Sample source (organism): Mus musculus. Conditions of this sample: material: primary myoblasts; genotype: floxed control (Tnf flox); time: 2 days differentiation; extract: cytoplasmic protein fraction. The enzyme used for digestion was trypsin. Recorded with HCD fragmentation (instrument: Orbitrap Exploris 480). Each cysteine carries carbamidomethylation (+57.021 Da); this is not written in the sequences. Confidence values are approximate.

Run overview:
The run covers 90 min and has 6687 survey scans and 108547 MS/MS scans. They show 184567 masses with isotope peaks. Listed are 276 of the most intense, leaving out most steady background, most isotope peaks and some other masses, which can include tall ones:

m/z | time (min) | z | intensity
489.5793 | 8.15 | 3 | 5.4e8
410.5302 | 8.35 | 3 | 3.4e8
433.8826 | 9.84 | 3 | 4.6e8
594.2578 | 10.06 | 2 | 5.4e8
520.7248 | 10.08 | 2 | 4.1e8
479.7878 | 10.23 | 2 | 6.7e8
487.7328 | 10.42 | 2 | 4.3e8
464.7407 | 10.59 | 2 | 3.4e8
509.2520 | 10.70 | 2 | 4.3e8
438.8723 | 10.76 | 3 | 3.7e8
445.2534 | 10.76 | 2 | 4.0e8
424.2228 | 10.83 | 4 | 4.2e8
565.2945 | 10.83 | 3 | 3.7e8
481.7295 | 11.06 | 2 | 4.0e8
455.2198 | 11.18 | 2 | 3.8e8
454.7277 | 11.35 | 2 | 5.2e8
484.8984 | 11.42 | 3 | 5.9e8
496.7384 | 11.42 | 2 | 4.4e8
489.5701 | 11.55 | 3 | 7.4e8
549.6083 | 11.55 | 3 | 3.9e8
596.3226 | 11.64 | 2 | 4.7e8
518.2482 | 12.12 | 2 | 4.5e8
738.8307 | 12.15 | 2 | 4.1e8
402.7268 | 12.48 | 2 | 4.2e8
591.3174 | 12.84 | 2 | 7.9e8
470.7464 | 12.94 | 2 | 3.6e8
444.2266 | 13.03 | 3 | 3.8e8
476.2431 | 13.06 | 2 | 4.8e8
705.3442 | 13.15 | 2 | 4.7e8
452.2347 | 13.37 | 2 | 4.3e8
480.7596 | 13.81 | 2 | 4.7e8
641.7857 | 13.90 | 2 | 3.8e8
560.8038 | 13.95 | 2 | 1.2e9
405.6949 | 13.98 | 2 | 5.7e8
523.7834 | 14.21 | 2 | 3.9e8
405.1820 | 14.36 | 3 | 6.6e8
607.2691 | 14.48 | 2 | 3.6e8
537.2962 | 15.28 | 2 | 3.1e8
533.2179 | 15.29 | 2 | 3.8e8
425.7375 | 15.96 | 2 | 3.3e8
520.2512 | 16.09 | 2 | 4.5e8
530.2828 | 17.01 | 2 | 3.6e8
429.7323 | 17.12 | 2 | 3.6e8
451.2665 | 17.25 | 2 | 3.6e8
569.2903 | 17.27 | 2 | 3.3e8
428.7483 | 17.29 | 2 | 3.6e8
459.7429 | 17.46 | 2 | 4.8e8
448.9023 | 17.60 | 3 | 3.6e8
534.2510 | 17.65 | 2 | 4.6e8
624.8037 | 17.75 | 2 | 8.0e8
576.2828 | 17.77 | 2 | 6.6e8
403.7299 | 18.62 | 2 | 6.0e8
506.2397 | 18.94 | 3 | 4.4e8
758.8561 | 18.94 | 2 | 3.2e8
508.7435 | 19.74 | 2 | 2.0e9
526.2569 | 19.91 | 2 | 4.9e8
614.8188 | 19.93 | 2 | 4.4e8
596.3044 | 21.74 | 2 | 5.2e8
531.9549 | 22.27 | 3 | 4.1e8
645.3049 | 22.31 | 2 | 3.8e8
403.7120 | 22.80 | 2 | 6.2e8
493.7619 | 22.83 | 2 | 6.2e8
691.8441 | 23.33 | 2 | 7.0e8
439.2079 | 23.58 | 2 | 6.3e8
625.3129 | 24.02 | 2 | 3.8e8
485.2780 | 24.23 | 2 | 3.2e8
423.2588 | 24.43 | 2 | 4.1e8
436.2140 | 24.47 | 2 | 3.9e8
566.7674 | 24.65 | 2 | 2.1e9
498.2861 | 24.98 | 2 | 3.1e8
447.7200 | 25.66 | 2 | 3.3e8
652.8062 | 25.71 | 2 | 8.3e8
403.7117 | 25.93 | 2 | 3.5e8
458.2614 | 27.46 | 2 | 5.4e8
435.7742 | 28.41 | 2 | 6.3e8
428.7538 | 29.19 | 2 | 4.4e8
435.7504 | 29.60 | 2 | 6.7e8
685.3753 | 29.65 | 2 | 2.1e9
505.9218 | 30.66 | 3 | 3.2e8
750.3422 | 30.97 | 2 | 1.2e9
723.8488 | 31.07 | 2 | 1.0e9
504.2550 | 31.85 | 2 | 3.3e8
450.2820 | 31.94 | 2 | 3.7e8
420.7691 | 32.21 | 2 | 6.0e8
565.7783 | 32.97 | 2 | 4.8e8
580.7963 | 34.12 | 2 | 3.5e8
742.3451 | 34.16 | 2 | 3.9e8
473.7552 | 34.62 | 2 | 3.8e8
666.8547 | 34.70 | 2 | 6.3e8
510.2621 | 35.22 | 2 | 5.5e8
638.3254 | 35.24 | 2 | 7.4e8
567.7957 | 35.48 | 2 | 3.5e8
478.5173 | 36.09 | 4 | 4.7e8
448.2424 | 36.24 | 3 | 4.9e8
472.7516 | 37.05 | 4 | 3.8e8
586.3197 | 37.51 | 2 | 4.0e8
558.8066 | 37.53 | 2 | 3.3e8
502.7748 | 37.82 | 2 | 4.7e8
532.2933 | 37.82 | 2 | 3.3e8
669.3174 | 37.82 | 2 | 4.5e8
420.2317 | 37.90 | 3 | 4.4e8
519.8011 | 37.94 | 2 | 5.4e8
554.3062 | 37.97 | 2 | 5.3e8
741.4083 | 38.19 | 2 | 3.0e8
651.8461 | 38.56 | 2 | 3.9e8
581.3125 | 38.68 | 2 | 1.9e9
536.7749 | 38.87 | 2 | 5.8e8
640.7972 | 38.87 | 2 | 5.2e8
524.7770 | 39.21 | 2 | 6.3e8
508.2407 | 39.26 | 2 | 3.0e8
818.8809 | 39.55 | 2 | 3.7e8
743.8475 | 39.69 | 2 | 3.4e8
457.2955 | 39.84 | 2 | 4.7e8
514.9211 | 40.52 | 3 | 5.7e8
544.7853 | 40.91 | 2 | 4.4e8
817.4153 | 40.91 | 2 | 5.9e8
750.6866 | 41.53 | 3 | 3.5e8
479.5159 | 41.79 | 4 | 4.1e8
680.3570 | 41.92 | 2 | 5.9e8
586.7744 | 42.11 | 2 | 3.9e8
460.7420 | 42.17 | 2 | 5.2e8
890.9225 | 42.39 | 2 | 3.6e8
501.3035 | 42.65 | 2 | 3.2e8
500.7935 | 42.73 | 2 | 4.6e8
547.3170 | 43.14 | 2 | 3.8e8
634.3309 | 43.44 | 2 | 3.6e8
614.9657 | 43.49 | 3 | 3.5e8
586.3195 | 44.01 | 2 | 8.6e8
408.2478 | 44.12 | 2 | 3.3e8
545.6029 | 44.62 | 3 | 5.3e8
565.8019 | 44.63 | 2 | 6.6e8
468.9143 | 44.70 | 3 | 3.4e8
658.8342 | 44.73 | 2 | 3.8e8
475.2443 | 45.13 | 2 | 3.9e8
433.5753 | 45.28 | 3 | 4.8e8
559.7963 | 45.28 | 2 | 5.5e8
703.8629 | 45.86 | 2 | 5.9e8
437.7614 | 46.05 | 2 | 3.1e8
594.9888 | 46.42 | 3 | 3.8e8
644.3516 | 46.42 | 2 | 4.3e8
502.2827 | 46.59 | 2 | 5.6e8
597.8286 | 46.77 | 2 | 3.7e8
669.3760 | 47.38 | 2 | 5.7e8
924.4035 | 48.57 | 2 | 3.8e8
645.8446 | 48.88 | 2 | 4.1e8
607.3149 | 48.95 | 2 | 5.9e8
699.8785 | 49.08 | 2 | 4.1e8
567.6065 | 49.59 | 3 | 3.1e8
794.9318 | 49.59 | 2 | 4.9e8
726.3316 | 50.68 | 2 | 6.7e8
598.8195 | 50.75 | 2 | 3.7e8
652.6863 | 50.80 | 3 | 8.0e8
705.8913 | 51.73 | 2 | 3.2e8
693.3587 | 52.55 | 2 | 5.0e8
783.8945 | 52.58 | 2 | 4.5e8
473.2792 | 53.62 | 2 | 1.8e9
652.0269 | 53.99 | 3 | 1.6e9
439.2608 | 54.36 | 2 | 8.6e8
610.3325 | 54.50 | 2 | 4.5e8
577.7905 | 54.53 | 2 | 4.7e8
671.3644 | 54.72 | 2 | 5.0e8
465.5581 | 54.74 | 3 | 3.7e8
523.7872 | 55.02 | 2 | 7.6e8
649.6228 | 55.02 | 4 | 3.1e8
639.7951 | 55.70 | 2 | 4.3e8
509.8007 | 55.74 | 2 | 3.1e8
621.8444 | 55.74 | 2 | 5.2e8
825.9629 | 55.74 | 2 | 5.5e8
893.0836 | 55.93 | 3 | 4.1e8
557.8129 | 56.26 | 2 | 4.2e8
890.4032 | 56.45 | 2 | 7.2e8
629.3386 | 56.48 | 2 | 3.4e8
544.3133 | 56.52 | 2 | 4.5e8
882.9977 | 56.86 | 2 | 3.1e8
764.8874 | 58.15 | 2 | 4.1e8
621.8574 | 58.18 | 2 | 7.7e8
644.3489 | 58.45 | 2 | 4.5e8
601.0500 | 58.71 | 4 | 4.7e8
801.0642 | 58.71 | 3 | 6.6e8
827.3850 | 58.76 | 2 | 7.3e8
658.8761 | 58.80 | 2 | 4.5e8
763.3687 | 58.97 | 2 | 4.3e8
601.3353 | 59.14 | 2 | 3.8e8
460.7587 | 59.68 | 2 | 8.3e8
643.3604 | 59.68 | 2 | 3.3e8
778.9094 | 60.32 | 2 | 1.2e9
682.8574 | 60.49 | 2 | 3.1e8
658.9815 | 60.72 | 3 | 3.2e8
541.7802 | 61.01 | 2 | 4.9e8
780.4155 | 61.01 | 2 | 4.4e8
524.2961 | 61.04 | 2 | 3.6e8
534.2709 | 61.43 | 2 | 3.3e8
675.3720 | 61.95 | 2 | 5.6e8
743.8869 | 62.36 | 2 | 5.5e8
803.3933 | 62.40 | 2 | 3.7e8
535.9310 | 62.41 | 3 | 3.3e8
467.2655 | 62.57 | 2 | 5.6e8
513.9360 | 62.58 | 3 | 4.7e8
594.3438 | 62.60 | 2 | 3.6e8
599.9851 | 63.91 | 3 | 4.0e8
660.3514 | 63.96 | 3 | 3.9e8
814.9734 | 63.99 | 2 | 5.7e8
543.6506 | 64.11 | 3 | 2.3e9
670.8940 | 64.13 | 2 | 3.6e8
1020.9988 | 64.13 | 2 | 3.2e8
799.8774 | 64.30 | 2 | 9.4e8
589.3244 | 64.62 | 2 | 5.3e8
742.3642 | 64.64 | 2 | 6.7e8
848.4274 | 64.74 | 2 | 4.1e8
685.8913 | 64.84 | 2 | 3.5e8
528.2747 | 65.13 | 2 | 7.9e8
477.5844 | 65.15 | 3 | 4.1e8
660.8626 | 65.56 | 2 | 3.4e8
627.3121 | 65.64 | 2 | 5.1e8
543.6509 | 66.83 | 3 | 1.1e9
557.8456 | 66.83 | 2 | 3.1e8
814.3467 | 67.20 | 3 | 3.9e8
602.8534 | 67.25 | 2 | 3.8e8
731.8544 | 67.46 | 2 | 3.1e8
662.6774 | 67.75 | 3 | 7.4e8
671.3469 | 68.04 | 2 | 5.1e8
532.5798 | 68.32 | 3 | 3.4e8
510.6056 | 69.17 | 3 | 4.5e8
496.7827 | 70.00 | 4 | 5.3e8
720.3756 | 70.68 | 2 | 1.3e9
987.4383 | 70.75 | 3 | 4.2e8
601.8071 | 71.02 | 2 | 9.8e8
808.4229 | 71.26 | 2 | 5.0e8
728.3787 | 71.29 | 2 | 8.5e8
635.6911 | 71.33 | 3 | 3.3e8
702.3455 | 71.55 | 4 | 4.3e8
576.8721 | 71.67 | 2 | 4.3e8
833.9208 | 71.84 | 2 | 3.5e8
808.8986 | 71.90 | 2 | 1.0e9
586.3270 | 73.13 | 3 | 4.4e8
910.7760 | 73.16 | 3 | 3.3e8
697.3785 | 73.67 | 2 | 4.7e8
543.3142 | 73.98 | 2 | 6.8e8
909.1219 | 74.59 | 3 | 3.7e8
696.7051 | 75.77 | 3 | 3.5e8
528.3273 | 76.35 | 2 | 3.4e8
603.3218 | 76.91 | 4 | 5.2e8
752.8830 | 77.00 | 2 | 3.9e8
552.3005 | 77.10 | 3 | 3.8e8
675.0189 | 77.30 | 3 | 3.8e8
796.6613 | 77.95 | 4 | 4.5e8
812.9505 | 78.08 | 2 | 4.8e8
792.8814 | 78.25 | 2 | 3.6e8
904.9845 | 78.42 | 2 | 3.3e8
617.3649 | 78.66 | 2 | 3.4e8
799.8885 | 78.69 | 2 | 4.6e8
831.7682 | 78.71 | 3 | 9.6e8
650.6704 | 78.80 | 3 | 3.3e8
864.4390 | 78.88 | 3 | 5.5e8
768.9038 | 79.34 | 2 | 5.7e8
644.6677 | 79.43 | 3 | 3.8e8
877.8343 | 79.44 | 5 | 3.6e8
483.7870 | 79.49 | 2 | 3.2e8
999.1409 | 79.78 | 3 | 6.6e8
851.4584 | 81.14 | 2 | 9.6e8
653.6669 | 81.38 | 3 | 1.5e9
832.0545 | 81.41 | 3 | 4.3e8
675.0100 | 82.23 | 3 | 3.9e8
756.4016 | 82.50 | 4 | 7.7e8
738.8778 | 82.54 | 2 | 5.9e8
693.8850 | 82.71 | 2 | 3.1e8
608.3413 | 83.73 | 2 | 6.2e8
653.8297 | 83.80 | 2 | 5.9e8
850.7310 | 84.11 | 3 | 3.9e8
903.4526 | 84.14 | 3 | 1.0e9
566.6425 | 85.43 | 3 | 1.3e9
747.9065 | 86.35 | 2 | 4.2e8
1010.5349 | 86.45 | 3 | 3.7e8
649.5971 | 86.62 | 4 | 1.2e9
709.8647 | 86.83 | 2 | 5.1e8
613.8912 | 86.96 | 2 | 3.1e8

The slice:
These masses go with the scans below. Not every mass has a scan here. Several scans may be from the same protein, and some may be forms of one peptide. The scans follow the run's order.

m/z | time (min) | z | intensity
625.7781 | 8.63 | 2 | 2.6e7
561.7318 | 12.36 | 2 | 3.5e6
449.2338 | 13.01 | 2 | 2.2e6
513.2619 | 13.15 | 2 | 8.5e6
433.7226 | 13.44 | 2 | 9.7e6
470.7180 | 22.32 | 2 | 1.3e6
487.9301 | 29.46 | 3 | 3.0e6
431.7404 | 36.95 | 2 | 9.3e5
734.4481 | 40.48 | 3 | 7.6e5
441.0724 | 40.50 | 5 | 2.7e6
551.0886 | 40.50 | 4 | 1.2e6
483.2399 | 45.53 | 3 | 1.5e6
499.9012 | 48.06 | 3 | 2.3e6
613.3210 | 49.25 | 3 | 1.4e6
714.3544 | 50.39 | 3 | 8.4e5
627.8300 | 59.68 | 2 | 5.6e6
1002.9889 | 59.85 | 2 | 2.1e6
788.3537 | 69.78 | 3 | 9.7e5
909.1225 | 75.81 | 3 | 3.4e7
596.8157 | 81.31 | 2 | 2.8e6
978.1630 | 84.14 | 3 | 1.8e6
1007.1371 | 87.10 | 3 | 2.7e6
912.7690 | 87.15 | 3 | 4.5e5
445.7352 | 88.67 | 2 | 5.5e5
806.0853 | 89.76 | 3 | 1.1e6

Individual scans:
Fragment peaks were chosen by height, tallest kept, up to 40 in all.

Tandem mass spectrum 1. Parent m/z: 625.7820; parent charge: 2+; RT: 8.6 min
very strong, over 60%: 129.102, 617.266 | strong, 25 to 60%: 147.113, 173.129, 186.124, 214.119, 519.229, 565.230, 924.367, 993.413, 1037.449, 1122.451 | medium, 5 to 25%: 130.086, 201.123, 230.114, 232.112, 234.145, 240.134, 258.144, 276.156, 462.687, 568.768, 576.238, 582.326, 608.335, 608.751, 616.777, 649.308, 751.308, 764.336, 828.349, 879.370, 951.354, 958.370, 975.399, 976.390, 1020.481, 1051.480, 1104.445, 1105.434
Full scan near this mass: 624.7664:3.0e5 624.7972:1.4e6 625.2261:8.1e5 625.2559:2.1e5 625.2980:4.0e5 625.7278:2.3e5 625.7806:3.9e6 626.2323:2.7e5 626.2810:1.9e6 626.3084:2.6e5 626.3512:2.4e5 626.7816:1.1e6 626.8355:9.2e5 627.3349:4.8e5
Likeliest peptide: KENQWCEEK - 90%
Fragment annotation: y1+ = 147.113, y2+ = 276.156, y4+ = 565.230, y5+ = 751.308, y6+ = 879.370, y7+ = 993.413, y8+ = 1122.451, b2+ = 258.144, b7+ = 975.399, b8+ = 1104.445, y1-H2O+ = 129.102, y1-NH3+ = 130.086, y7-NH3+ = 976.390, y8-NH3+ = 1105.434, b2-H2O+ = 240.134, b6-H2O+ = 828.349, b7-NH3+ = 958.370, prec-H2O++ = 616.777, prec-NH3++ = 617.266

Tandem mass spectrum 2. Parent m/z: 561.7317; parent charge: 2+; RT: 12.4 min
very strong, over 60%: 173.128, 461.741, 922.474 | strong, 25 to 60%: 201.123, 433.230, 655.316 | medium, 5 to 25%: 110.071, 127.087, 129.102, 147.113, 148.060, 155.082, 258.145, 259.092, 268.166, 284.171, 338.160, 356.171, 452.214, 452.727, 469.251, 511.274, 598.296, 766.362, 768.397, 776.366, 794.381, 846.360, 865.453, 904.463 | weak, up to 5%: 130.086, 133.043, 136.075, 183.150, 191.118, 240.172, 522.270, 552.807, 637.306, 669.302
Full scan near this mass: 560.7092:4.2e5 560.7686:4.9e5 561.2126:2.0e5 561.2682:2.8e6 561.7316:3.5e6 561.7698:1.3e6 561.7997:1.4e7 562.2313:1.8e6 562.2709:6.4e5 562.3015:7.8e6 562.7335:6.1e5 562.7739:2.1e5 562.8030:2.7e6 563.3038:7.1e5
Likeliest peptide: KENQWCEE - 70%
Fragment annotation: y1+ = 148.060, b2+ = 258.145, b6+ = 846.360, y2-H2O+ = 259.092, b5-NH3+ = 669.302, Imm-C(cam) = 133.043

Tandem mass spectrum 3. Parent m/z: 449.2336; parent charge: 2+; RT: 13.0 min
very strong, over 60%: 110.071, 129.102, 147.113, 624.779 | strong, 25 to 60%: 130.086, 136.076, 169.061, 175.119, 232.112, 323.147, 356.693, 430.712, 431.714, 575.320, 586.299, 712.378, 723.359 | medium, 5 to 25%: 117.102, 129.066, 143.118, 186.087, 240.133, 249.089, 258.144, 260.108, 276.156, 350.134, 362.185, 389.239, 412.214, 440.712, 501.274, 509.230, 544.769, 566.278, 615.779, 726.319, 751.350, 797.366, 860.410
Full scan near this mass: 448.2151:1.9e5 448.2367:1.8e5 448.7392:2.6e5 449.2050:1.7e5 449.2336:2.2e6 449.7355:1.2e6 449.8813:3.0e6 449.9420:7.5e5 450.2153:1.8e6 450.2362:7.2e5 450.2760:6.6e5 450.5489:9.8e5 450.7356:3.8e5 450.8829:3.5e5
Likeliest peptide: GQHWLEK - 99%
Fragment annotation: y1+ = 147.113, y2+ = 276.156, y3+ = 389.239, y4+ = 575.320, y5+ = 712.378, y5++ = 356.693, b2+ = 186.087, b3+ = 323.147, b4+ = 509.230, b6+ = 751.350, y1-H2O+ = 129.102, y1-NH3+ = 130.086, y2-H2O+ = 258.144, y6-NH3++ = 412.214, b2-NH3+ = 169.061, a6+ = 723.359, Imm-H = 110.071

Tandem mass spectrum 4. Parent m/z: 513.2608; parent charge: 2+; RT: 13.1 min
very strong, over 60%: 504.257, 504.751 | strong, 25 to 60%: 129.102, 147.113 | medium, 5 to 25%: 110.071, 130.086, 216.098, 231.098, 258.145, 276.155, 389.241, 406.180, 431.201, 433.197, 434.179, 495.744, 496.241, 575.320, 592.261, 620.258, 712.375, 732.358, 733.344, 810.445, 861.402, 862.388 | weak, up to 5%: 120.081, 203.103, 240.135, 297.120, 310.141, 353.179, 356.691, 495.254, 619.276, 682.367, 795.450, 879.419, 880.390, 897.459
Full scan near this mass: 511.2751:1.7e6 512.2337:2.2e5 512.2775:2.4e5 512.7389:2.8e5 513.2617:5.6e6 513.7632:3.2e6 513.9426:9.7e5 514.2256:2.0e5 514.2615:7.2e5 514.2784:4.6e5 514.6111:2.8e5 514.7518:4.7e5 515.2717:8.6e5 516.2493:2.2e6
Compared with scan 3, the neutral mass is about 128.05 Da heavier. Recurring here: that scan's y1+, y2+, y3+, y4+, y5+ and y5++. Moved by the same mass: scan 3's b6+ to 879.419 (b7+ here).
Likeliest peptide: QGQHWLEK - 99%
Fragment annotation: y1+ = 147.113, y2+ = 276.155, y3+ = 389.241, y4+ = 575.320, y5+ = 712.375, y5++ = 356.691, y7+ = 897.459, b7+ = 879.419, y1-H2O+ = 129.102, y1-NH3+ = 130.086, y2-H2O+ = 258.145, b3-NH3+ = 297.120, b4-H2O+ = 433.197, b4-NH3+ = 434.179, b5-H2O+ = 619.276, b5-NH3+ = 620.258, b5-H2O++ = 310.141, b6-H2O+ = 732.358, b6-NH3+ = 733.344, b7-H2O+ = 861.402, b7-NH3+ = 862.388, b7-H2O++ = 431.201, prec-H2O++ = 504.257, prec-NH3++ = 504.751, Imm-H = 110.071

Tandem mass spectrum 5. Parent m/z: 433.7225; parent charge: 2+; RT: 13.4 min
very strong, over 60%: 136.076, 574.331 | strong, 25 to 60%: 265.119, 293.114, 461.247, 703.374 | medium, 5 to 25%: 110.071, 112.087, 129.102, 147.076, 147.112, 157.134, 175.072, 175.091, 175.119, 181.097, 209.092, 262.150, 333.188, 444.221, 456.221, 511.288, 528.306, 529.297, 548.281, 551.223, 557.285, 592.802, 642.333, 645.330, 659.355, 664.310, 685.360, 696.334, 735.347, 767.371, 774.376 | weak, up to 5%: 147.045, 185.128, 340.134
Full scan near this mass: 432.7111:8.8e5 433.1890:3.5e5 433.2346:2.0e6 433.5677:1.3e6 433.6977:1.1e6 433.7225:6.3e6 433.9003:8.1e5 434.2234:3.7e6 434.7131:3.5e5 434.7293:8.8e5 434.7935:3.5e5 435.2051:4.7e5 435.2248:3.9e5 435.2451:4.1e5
Likeliest peptide: YELQASR - 99%
Fragment annotation: y1+ = 175.119, y2+ = 262.150, y3+ = 333.188, y4+ = 461.247, y5+ = 574.331, y6+ = 703.374, b2+ = 293.114, y4-NH3+ = 444.221, y6-H2O+ = 685.360, a2+ = 265.119, Imm-R-NH3 = 112.087, Imm-Y = 136.076

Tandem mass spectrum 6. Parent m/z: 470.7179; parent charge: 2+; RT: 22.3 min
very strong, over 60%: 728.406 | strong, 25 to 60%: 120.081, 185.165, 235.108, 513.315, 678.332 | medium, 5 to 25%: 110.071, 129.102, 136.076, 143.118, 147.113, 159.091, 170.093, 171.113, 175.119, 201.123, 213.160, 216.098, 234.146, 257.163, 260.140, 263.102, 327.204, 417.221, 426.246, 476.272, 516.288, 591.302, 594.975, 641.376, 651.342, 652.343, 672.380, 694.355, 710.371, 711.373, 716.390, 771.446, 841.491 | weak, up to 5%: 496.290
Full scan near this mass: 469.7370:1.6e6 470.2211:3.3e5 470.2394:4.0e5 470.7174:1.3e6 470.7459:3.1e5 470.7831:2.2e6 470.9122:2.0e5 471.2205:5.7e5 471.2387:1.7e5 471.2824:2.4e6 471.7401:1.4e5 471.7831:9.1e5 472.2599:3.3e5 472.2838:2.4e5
Likeliest peptide: DFSDIESK - 99%
Fragment annotation: y1+ = 147.113, y2+ = 234.146, y4+ = 476.272, y5+ = 591.302, y6+ = 678.332, b2+ = 263.102, y1-H2O+ = 129.102, a2+ = 235.108, Imm-F = 120.081
Apparently also in the isolation window: AVVGVVAGGGR, 2+, precursor 471.28. Ions: b2+ = 171.113, y1+ = 175.119, b4+ = 327.204, y5+ = 417.221, y6+ = 516.288, y8+ = 672.380, y9+ = 771.446

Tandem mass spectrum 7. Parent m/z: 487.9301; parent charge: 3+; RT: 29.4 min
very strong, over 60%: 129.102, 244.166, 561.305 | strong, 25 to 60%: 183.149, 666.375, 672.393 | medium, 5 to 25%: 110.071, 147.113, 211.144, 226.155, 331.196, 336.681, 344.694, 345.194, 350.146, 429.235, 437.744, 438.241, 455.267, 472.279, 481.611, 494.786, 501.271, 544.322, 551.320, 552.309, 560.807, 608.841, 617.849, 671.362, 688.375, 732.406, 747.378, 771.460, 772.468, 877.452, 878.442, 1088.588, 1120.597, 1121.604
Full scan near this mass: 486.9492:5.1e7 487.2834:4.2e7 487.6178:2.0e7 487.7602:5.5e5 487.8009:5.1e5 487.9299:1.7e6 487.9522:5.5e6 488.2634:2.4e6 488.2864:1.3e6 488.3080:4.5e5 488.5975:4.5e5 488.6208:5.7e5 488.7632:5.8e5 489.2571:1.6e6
Likeliest peptide: no confident match
A peptide near this m/z would explain some peaks: KPLPDHVSIVEPK, 3+, precursor 486.95. Ions: y1+ = 147.113, b2+ = 226.155, y2+ = 244.166, y4+ = 472.279, b5+ = 551.320, y6+ = 672.393, b6+ = 688.375, y7+ = 771.460, y10+ = 1120.597

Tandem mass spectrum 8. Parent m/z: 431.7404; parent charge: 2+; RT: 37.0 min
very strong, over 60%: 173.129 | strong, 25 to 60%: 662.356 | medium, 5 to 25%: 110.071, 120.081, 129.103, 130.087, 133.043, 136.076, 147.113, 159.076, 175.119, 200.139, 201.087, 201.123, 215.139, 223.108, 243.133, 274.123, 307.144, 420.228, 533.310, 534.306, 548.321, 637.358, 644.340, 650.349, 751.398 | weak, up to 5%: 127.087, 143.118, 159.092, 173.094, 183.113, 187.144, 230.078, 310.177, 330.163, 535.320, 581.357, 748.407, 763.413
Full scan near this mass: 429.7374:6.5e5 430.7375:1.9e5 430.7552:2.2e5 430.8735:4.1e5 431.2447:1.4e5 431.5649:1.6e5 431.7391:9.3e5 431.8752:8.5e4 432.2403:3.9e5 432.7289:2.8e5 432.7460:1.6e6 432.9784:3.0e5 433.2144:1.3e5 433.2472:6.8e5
Likeliest peptide: no peptide assigned

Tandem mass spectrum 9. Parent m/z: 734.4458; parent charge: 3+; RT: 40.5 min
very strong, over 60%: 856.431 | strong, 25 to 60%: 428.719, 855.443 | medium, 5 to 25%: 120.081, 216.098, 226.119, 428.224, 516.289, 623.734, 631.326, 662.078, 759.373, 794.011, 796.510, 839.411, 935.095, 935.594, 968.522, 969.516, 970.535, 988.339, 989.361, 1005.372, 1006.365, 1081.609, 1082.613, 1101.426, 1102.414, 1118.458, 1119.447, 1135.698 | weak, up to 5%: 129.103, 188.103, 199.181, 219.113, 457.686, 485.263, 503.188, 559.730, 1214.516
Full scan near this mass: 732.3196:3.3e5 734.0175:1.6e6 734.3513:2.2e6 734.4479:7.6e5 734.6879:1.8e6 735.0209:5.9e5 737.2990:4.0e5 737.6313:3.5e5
Likeliest peptide: FANPGKPILKPNKPLILANR - 90%
Fragment annotation: y7+ = 796.510, y10+ = 1135.698, y14++ = 794.011, y17++ = 935.095, y17+++ = 623.734, b2+ = 219.113, Imm-F = 120.081, y17++ iso1 = 935.594

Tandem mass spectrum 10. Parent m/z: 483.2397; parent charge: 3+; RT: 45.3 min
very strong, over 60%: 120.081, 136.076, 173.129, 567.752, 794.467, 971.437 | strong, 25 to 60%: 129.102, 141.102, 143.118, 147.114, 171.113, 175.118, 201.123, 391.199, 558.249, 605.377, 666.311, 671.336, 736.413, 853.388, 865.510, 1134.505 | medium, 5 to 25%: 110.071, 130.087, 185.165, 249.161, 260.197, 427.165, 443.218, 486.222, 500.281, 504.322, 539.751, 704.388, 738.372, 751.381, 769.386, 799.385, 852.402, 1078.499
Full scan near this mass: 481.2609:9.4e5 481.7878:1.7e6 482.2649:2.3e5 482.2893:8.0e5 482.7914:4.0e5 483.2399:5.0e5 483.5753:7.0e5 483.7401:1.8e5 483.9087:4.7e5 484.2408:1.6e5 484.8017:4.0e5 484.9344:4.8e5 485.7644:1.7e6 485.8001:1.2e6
Likeliest peptide: LSLYGDQLDMHR - 99%
Fragment annotation: y1+ = 175.118, y3+ = 443.218, y4+ = 558.249, y5+ = 671.336, y6+ = 799.385, y8+ = 971.437, y8++ = 486.222, y9+ = 1134.505, y9++ = 567.752, b2+ = 201.123, a2+ = 173.129, Imm-H = 110.071, Imm-Y = 136.076

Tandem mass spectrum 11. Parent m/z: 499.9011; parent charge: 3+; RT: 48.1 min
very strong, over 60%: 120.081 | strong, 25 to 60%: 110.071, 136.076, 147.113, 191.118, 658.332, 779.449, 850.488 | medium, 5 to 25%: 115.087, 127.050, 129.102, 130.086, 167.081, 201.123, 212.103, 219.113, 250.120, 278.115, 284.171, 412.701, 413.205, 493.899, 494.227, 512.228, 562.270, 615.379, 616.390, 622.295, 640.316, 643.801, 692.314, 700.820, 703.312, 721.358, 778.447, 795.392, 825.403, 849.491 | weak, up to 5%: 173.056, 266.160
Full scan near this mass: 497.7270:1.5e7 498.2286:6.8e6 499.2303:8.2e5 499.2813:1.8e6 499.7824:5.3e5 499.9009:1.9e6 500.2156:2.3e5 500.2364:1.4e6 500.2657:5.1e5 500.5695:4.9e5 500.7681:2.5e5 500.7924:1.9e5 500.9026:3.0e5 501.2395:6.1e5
Likeliest peptide: PNYDNVHPNYHK - 99%
Fragment annotation: y1+ = 147.113, y2+ = 284.171, y5+ = 658.332, y6+ = 795.392, y9++ = 562.270, y10++ = 643.801, y11++ = 700.820, b2+ = 212.103, b6+ = 703.312, y1-H2O+ = 129.102, y1-NH3+ = 130.086, y2-H2O+ = 266.160, y11-NH3++ = 692.314, prec-H2O+++ = 493.899, prec-NH3+++ = 494.227, internal HPNY = 512.228, Imm-H = 110.071, Imm-Y = 136.076

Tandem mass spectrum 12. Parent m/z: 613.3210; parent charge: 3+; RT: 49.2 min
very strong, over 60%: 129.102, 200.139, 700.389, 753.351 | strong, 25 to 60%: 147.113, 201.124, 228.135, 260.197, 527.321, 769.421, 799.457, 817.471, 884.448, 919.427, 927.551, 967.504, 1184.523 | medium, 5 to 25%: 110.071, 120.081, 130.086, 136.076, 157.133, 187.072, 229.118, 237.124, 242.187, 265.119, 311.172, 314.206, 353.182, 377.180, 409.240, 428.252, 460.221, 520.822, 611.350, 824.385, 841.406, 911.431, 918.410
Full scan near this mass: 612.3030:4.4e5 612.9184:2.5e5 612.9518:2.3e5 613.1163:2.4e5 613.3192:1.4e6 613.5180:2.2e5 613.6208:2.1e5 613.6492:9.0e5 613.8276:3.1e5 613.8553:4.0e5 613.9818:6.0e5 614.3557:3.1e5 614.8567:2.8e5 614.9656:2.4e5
Likeliest peptide: NLTVILSDASAPGEGEHK - 90%
Fragment annotation: y1+ = 147.113, y7+ = 753.351, y7++ = 377.180, y8+ = 824.385, y9+ = 911.431, y12+ = 1184.523, b2+ = 228.135, b4+ = 428.252, y1-H2O+ = 129.102, y1-NH3+ = 130.086, b3-H2O+ = 311.172, a2+ = 200.139, internal LTV = 314.206, Imm-H = 110.071

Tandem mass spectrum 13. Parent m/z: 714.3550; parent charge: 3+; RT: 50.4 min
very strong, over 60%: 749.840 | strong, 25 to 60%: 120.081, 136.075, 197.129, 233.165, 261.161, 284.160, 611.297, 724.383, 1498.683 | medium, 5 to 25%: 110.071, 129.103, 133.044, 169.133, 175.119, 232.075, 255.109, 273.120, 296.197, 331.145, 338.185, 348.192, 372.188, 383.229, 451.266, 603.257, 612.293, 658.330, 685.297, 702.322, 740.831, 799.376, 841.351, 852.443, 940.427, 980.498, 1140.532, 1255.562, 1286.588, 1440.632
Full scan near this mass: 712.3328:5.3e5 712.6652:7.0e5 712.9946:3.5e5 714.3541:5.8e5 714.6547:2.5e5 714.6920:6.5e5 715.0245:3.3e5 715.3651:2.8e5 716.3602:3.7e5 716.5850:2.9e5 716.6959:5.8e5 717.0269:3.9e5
Likeliest peptide: FLSPVVPN(+0.98)YDNVHPNYHK - 75%; FLSPVVPNYDN(+0.98)VHPNYHK - 10%
Fragment annotation, taking the likeliest candidate: y5+ = 658.330, y10+ = 1286.588, y12+ = 1498.683, y12++ = 749.840, y13++ = 799.376, b2+ = 261.161, b3+ = 348.192, y1-H2O+ = 129.103, y12-H2O++ = 740.831, a2+ = 233.165, internal PV-CO = 169.133, internal PV = 197.129, internal SPV = 284.160, internal PVV = 296.197, internal SPVV = 383.229, Imm-H = 110.071, Imm-F = 120.081, Imm-Y = 136.075

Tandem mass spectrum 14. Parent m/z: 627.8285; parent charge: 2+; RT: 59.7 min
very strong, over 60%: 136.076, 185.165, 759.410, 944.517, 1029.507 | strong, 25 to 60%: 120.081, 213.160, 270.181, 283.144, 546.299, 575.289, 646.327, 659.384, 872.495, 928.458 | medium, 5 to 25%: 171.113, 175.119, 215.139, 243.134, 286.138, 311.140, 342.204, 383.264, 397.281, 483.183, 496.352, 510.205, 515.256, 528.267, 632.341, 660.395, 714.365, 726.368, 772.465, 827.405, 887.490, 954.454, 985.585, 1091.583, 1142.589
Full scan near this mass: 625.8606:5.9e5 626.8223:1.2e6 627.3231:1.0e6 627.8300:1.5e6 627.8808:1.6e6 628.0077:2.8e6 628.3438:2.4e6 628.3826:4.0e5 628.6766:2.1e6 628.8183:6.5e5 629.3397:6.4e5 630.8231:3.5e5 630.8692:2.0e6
Likeliest peptide: YFGDIISVGQR - 99%
Fragment annotation: y1+ = 175.119, y5+ = 546.299, y6+ = 659.384, y7+ = 772.465, y8+ = 887.490, y9+ = 944.517, y10+ = 1091.583, b2+ = 311.140, b4+ = 483.183, a2+ = 283.144, internal GDI = 286.138, Imm-F = 120.081, Imm-Y = 136.076
Apparently also in the isolation window: IVEIVDAITTTAQSHQR, 3+, precursor 628.00. Ions: b2+ = 213.160, b3+ = 342.204, y6+ = 726.368, y8+ = 928.458, y9+ = 1029.507, y10+ = 1142.589

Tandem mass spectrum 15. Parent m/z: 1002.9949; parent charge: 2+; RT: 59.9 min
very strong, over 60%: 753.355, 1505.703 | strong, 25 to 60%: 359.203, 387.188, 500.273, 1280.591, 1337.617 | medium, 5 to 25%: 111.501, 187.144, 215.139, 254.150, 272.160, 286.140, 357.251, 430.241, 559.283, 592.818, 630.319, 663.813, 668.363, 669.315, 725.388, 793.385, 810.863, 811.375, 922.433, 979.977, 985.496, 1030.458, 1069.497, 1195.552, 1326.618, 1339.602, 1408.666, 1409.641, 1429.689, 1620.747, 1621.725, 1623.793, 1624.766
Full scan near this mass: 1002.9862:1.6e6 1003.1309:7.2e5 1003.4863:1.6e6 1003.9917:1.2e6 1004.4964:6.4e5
Likeliest peptide: ITGLDPAGPNFEYAEAPSR - 90%
Fragment annotation: y3+ = 359.203, y4+ = 430.241, y5+ = 559.283, y6+ = 630.319, y7+ = 793.385, y8+ = 922.433, y9+ = 1069.497, y11+ = 1280.591, y12+ = 1337.617, y12++ = 669.315, y13+ = 1408.666, y14+ = 1505.703, y14++ = 753.355, y15+ = 1620.747, y15++ = 810.863, b2+ = 215.139, b3+ = 272.160, b5+ = 500.273, b7+ = 668.363, b8+ = 725.388, b3-H2O+ = 254.150, b12-NH3+ = 1195.552, a2+ = 187.144, internal GLD = 286.140, internal TGLD = 387.188

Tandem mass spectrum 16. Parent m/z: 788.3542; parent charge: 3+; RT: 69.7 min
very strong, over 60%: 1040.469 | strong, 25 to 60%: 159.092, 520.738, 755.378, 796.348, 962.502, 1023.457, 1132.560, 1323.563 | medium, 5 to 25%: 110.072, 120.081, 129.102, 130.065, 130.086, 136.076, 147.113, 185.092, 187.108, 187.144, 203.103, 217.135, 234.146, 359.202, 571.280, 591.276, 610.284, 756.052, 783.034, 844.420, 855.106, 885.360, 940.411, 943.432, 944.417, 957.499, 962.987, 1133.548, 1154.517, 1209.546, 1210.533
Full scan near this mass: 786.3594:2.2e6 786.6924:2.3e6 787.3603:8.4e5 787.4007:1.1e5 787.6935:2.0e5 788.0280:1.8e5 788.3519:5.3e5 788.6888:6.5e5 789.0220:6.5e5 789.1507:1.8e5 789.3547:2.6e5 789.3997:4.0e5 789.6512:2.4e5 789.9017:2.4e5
Likeliest peptide: TISHPPDMSGWNPFGEDNFSK - 90%
Fragment annotation: y1+ = 147.113, y2+ = 234.146, y5+ = 610.284, y7+ = 796.348, y8+ = 943.432, y9+ = 1040.469, y9++ = 520.738, y10+ = 1154.517, b10+ = 1023.457, b11+ = 1209.546, b12+ = 1323.563, y1-H2O+ = 129.102, y1-NH3+ = 130.086, a2+ = 187.144, Imm-H = 110.072, Imm-F = 120.081, Imm-W = 159.092

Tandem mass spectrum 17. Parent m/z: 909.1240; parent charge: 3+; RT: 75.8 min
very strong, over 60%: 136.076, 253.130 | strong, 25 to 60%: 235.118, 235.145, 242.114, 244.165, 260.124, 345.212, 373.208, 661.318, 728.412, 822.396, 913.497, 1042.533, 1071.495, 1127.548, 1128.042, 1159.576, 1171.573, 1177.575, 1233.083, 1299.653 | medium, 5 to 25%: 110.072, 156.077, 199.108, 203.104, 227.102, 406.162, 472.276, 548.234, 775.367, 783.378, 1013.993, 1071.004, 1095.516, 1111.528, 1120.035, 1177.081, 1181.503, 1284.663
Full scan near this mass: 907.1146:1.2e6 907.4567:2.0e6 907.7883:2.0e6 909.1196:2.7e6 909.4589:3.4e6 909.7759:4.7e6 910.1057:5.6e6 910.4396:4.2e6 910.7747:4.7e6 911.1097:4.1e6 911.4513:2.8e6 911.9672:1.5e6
Likeliest peptide: no reliable match

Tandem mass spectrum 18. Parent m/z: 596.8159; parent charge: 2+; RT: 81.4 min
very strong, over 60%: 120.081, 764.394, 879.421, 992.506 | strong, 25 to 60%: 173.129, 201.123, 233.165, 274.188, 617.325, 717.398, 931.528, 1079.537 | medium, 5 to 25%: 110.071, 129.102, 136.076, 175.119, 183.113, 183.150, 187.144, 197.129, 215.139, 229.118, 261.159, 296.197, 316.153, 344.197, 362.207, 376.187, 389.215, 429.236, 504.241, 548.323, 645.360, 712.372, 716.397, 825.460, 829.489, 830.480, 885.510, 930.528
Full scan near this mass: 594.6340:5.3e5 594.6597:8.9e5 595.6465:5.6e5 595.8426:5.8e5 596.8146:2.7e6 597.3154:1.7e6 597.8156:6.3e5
Likeliest peptide: LSLDFLDDVR - 99%
Fragment annotation: y1+ = 175.119, y2+ = 274.188, y3+ = 389.215, y4+ = 504.241, y5+ = 617.325, y6+ = 764.394, y7+ = 879.421, y8+ = 992.506, y9+ = 1079.537, b2+ = 201.123, b4+ = 429.236, b2-H2O+ = 183.113, b3-H2O+ = 296.197, a2+ = 173.129, internal LD = 229.118, internal FL-CO = 233.165, internal FL = 261.159, internal SLD = 316.153, internal LDF = 376.187, Imm-F = 120.081

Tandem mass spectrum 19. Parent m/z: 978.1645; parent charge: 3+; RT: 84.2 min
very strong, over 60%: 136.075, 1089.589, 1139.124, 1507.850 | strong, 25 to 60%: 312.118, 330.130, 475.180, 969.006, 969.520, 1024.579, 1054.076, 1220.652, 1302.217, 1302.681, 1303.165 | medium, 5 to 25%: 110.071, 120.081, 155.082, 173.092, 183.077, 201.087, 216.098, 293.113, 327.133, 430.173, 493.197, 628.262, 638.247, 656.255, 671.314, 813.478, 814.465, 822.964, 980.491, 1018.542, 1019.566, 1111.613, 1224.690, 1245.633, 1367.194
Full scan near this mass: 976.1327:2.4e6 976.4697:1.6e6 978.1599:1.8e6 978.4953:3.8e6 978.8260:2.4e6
Likeliest peptide: EAEYYVAAVYEHPSVLSPNPLELVSR - 99%
Fragment annotation: y7+ = 813.478, y9+ = 1024.579, y10+ = 1111.613, y11+ = 1224.690, y14+ = 1507.850, y15++ = 822.964, y17++ = 969.006, y18++ = 1018.542, y19++ = 1054.076, y20++ = 1089.589, y21++ = 1139.124, y22++ = 1220.652, b2+ = 201.087, b3+ = 330.130, b4+ = 493.197, b5+ = 656.255, b2-H2O+ = 183.077, b3-H2O+ = 312.118, b4-H2O+ = 475.180, b5-H2O+ = 638.247, a2+ = 173.092, a5+ = 628.262, internal EY = 293.113, internal YY = 327.133, internal YEH = 430.173, Imm-H = 110.071, Imm-Y = 136.075

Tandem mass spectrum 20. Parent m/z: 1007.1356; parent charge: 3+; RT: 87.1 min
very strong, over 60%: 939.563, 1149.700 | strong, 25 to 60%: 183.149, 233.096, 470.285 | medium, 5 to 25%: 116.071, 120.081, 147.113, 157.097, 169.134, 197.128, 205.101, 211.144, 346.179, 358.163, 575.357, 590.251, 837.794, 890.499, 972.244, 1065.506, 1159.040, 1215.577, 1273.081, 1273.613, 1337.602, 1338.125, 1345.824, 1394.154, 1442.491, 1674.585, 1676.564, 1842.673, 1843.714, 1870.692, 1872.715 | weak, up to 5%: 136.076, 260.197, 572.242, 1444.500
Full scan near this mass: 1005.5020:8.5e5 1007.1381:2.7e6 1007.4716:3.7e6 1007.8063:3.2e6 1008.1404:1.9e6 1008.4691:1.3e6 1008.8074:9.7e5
Likeliest peptide: TMLEDLGMDDEGDDDPVPLPNVNAAILK and a sodium ion in place of a proton (+21.982 Da), position not fixed by the fragments - 40%
Fragment annotation: y1+ = 147.113, y2+ = 260.197, y9+ = 939.563, y9++ = 470.285, y11+ = 1149.700, y11++ = 575.357, y13+ = 1345.824, y22++ = 1159.040, y23++ = 1215.577, y24++ = 1273.081, y25++ = 1337.602, y26++ = 1394.154, b2+ = 233.096, b3+ = 346.179, b5+ = 590.251, b15+ = 1674.585, b17+ = 1870.692, b5-H2O+ = 572.242, a2+ = 205.101, internal PV-CO = 169.134, internal PL-CO = 183.149, internal PV = 197.128, internal PL = 211.144, internal LED = 358.163

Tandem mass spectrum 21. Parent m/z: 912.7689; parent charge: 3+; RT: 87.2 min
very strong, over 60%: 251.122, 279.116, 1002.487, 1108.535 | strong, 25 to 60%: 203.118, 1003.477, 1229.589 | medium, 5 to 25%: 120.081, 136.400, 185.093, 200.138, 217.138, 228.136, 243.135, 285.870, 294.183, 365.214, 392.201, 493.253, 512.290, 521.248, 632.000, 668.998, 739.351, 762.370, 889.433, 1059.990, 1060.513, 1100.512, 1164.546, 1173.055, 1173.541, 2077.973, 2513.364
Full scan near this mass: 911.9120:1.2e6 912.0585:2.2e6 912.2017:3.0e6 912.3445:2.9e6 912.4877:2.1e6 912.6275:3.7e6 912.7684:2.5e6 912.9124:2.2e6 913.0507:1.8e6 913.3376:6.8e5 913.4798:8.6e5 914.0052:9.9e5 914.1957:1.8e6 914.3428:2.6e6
Likeliest peptide: FMLEPDPECRPDIFQVSYFAFK - 90%
Fragment annotation: y2+ = 294.183, y3+ = 365.214, y4+ = 512.290, y6+ = 762.370, y14++ = 889.433, y16++ = 1002.487, y17++ = 1059.990, y18++ = 1108.535, y19++ = 1173.055, y20++ = 1229.589, b2+ = 279.116, b3+ = 392.201, b4+ = 521.248, y19-NH3++ = 1164.546, a2+ = 251.122, internal QV-CO = 200.138, internal QV = 228.136, internal LE = 243.135, Imm-F = 120.081

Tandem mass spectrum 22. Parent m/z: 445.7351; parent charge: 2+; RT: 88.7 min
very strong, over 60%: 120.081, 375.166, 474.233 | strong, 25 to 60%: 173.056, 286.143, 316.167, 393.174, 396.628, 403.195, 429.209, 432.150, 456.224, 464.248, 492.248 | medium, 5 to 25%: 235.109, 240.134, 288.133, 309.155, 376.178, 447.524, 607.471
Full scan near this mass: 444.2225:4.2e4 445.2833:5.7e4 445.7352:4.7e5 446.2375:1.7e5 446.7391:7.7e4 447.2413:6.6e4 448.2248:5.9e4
Likeliest peptide: GGRQGYPR - 50%
Fragment annotation: y4+ = 492.248, b5+ = 456.224

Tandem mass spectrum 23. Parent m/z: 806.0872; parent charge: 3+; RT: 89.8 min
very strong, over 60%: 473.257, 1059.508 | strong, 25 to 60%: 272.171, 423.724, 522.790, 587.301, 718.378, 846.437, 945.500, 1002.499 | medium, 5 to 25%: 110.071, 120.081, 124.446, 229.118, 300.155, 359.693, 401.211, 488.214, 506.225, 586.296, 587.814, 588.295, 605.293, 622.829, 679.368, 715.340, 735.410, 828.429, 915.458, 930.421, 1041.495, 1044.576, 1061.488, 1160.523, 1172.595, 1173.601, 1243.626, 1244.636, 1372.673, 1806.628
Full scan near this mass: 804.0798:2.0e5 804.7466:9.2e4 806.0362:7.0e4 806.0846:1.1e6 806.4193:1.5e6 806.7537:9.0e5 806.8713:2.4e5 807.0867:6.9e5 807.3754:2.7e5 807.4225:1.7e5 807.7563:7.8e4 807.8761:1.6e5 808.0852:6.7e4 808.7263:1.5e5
Likeliest peptide: unassigned

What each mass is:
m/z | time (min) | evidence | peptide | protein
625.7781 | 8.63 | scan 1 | KENQWCEEK | Skp1
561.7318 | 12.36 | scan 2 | KENQWCEE (uncertain) | Skp1, if the peptide is right
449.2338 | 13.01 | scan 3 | GQHWLEK | Sec11a
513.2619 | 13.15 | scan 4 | QGQHWLEK | Sec11a
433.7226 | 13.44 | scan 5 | YELQASR | Eif3l (or a close relative)
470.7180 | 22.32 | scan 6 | DFSDIESK | Lpl
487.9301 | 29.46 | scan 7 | unlabelled | -
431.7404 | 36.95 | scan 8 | unlabelled | -
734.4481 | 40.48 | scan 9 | FANPGKPILKPNKPLILANR | Chchd1
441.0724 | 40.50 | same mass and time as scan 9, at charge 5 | FANPGKPILKPNKPLILANR | Chchd1
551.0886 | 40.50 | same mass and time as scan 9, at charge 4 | FANPGKPILKPNKPLILANR | Chchd1
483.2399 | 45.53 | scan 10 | LSLYGDQLDMHR | Isoc1
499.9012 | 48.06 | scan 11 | PNYDNVHPNYHK | Eif3l
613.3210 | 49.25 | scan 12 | NLTVILSDASAPGEGEHK | Xrn2
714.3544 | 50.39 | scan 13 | FLSPVVPN(+0.98)YDNVHPNYHK (site uncertain) | Eif3l
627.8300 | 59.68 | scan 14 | YFGDIISVGQR | Isoc1
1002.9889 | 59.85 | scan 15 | ITGLDPAGPNFEYAEAPSR | Lpl
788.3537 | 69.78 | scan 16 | TISHPPDMSGWNPFGEDNFSK | Bmp2k
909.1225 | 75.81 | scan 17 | unlabelled | -
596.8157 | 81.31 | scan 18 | LSLDFLDDVR | Sec11a
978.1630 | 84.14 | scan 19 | EAEYYVAAVYEHPSVLSPNPLELVSR | Btd
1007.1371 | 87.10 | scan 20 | TMLEDLGMDDEGDDDPVPLPNVNAAILK with a sodium ion in place of a proton (+21.982 Da); the site is not settled (only a guess) | Skp1, if the peptide is right
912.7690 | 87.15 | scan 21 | FMLEPDPECRPDIFQVSYFAFK | Bmp2k
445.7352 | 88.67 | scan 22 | GGRQGYPR (uncertain) | Xrn2, if the peptide is right
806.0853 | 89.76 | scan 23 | unlabelled | -

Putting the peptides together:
- Scans 3, 4 and 18: 3 peptides of Signal peptidase complex catalytic subunit SEC11A (Sec11a, Q9R0P6). These scans cover residues 2-11 and 128-135 of its 179 residues.
- Scans 5, 11 and 13: 3 peptides of Eukaryotic translation initiation factor 3 subunit L (Eif3l, Q8QZY1). These scans cover residues 72-78 and 420-437 of its 564 residues. 1 of the peptides could also come from a close relative.
- Scans 6 and 15: 2 peptides of Lipoprotein lipase (Lpl, P11152). These scans cover residues 33-40 and 179-197 of its 474 residues.
- Scans 10 and 14: 2 peptides of Isochorismatase domain-containing protein 1 (Isoc1, Q91V64). These scans cover residues 54-65 and 131-141 of its 297 residues.
- Scans 16 and 21: 2 peptides of BMP-2-inducible protein kinase (Bmp2k, Q91Z96). These scans cover residues 293-314 and 601-621 of its 1138 residues.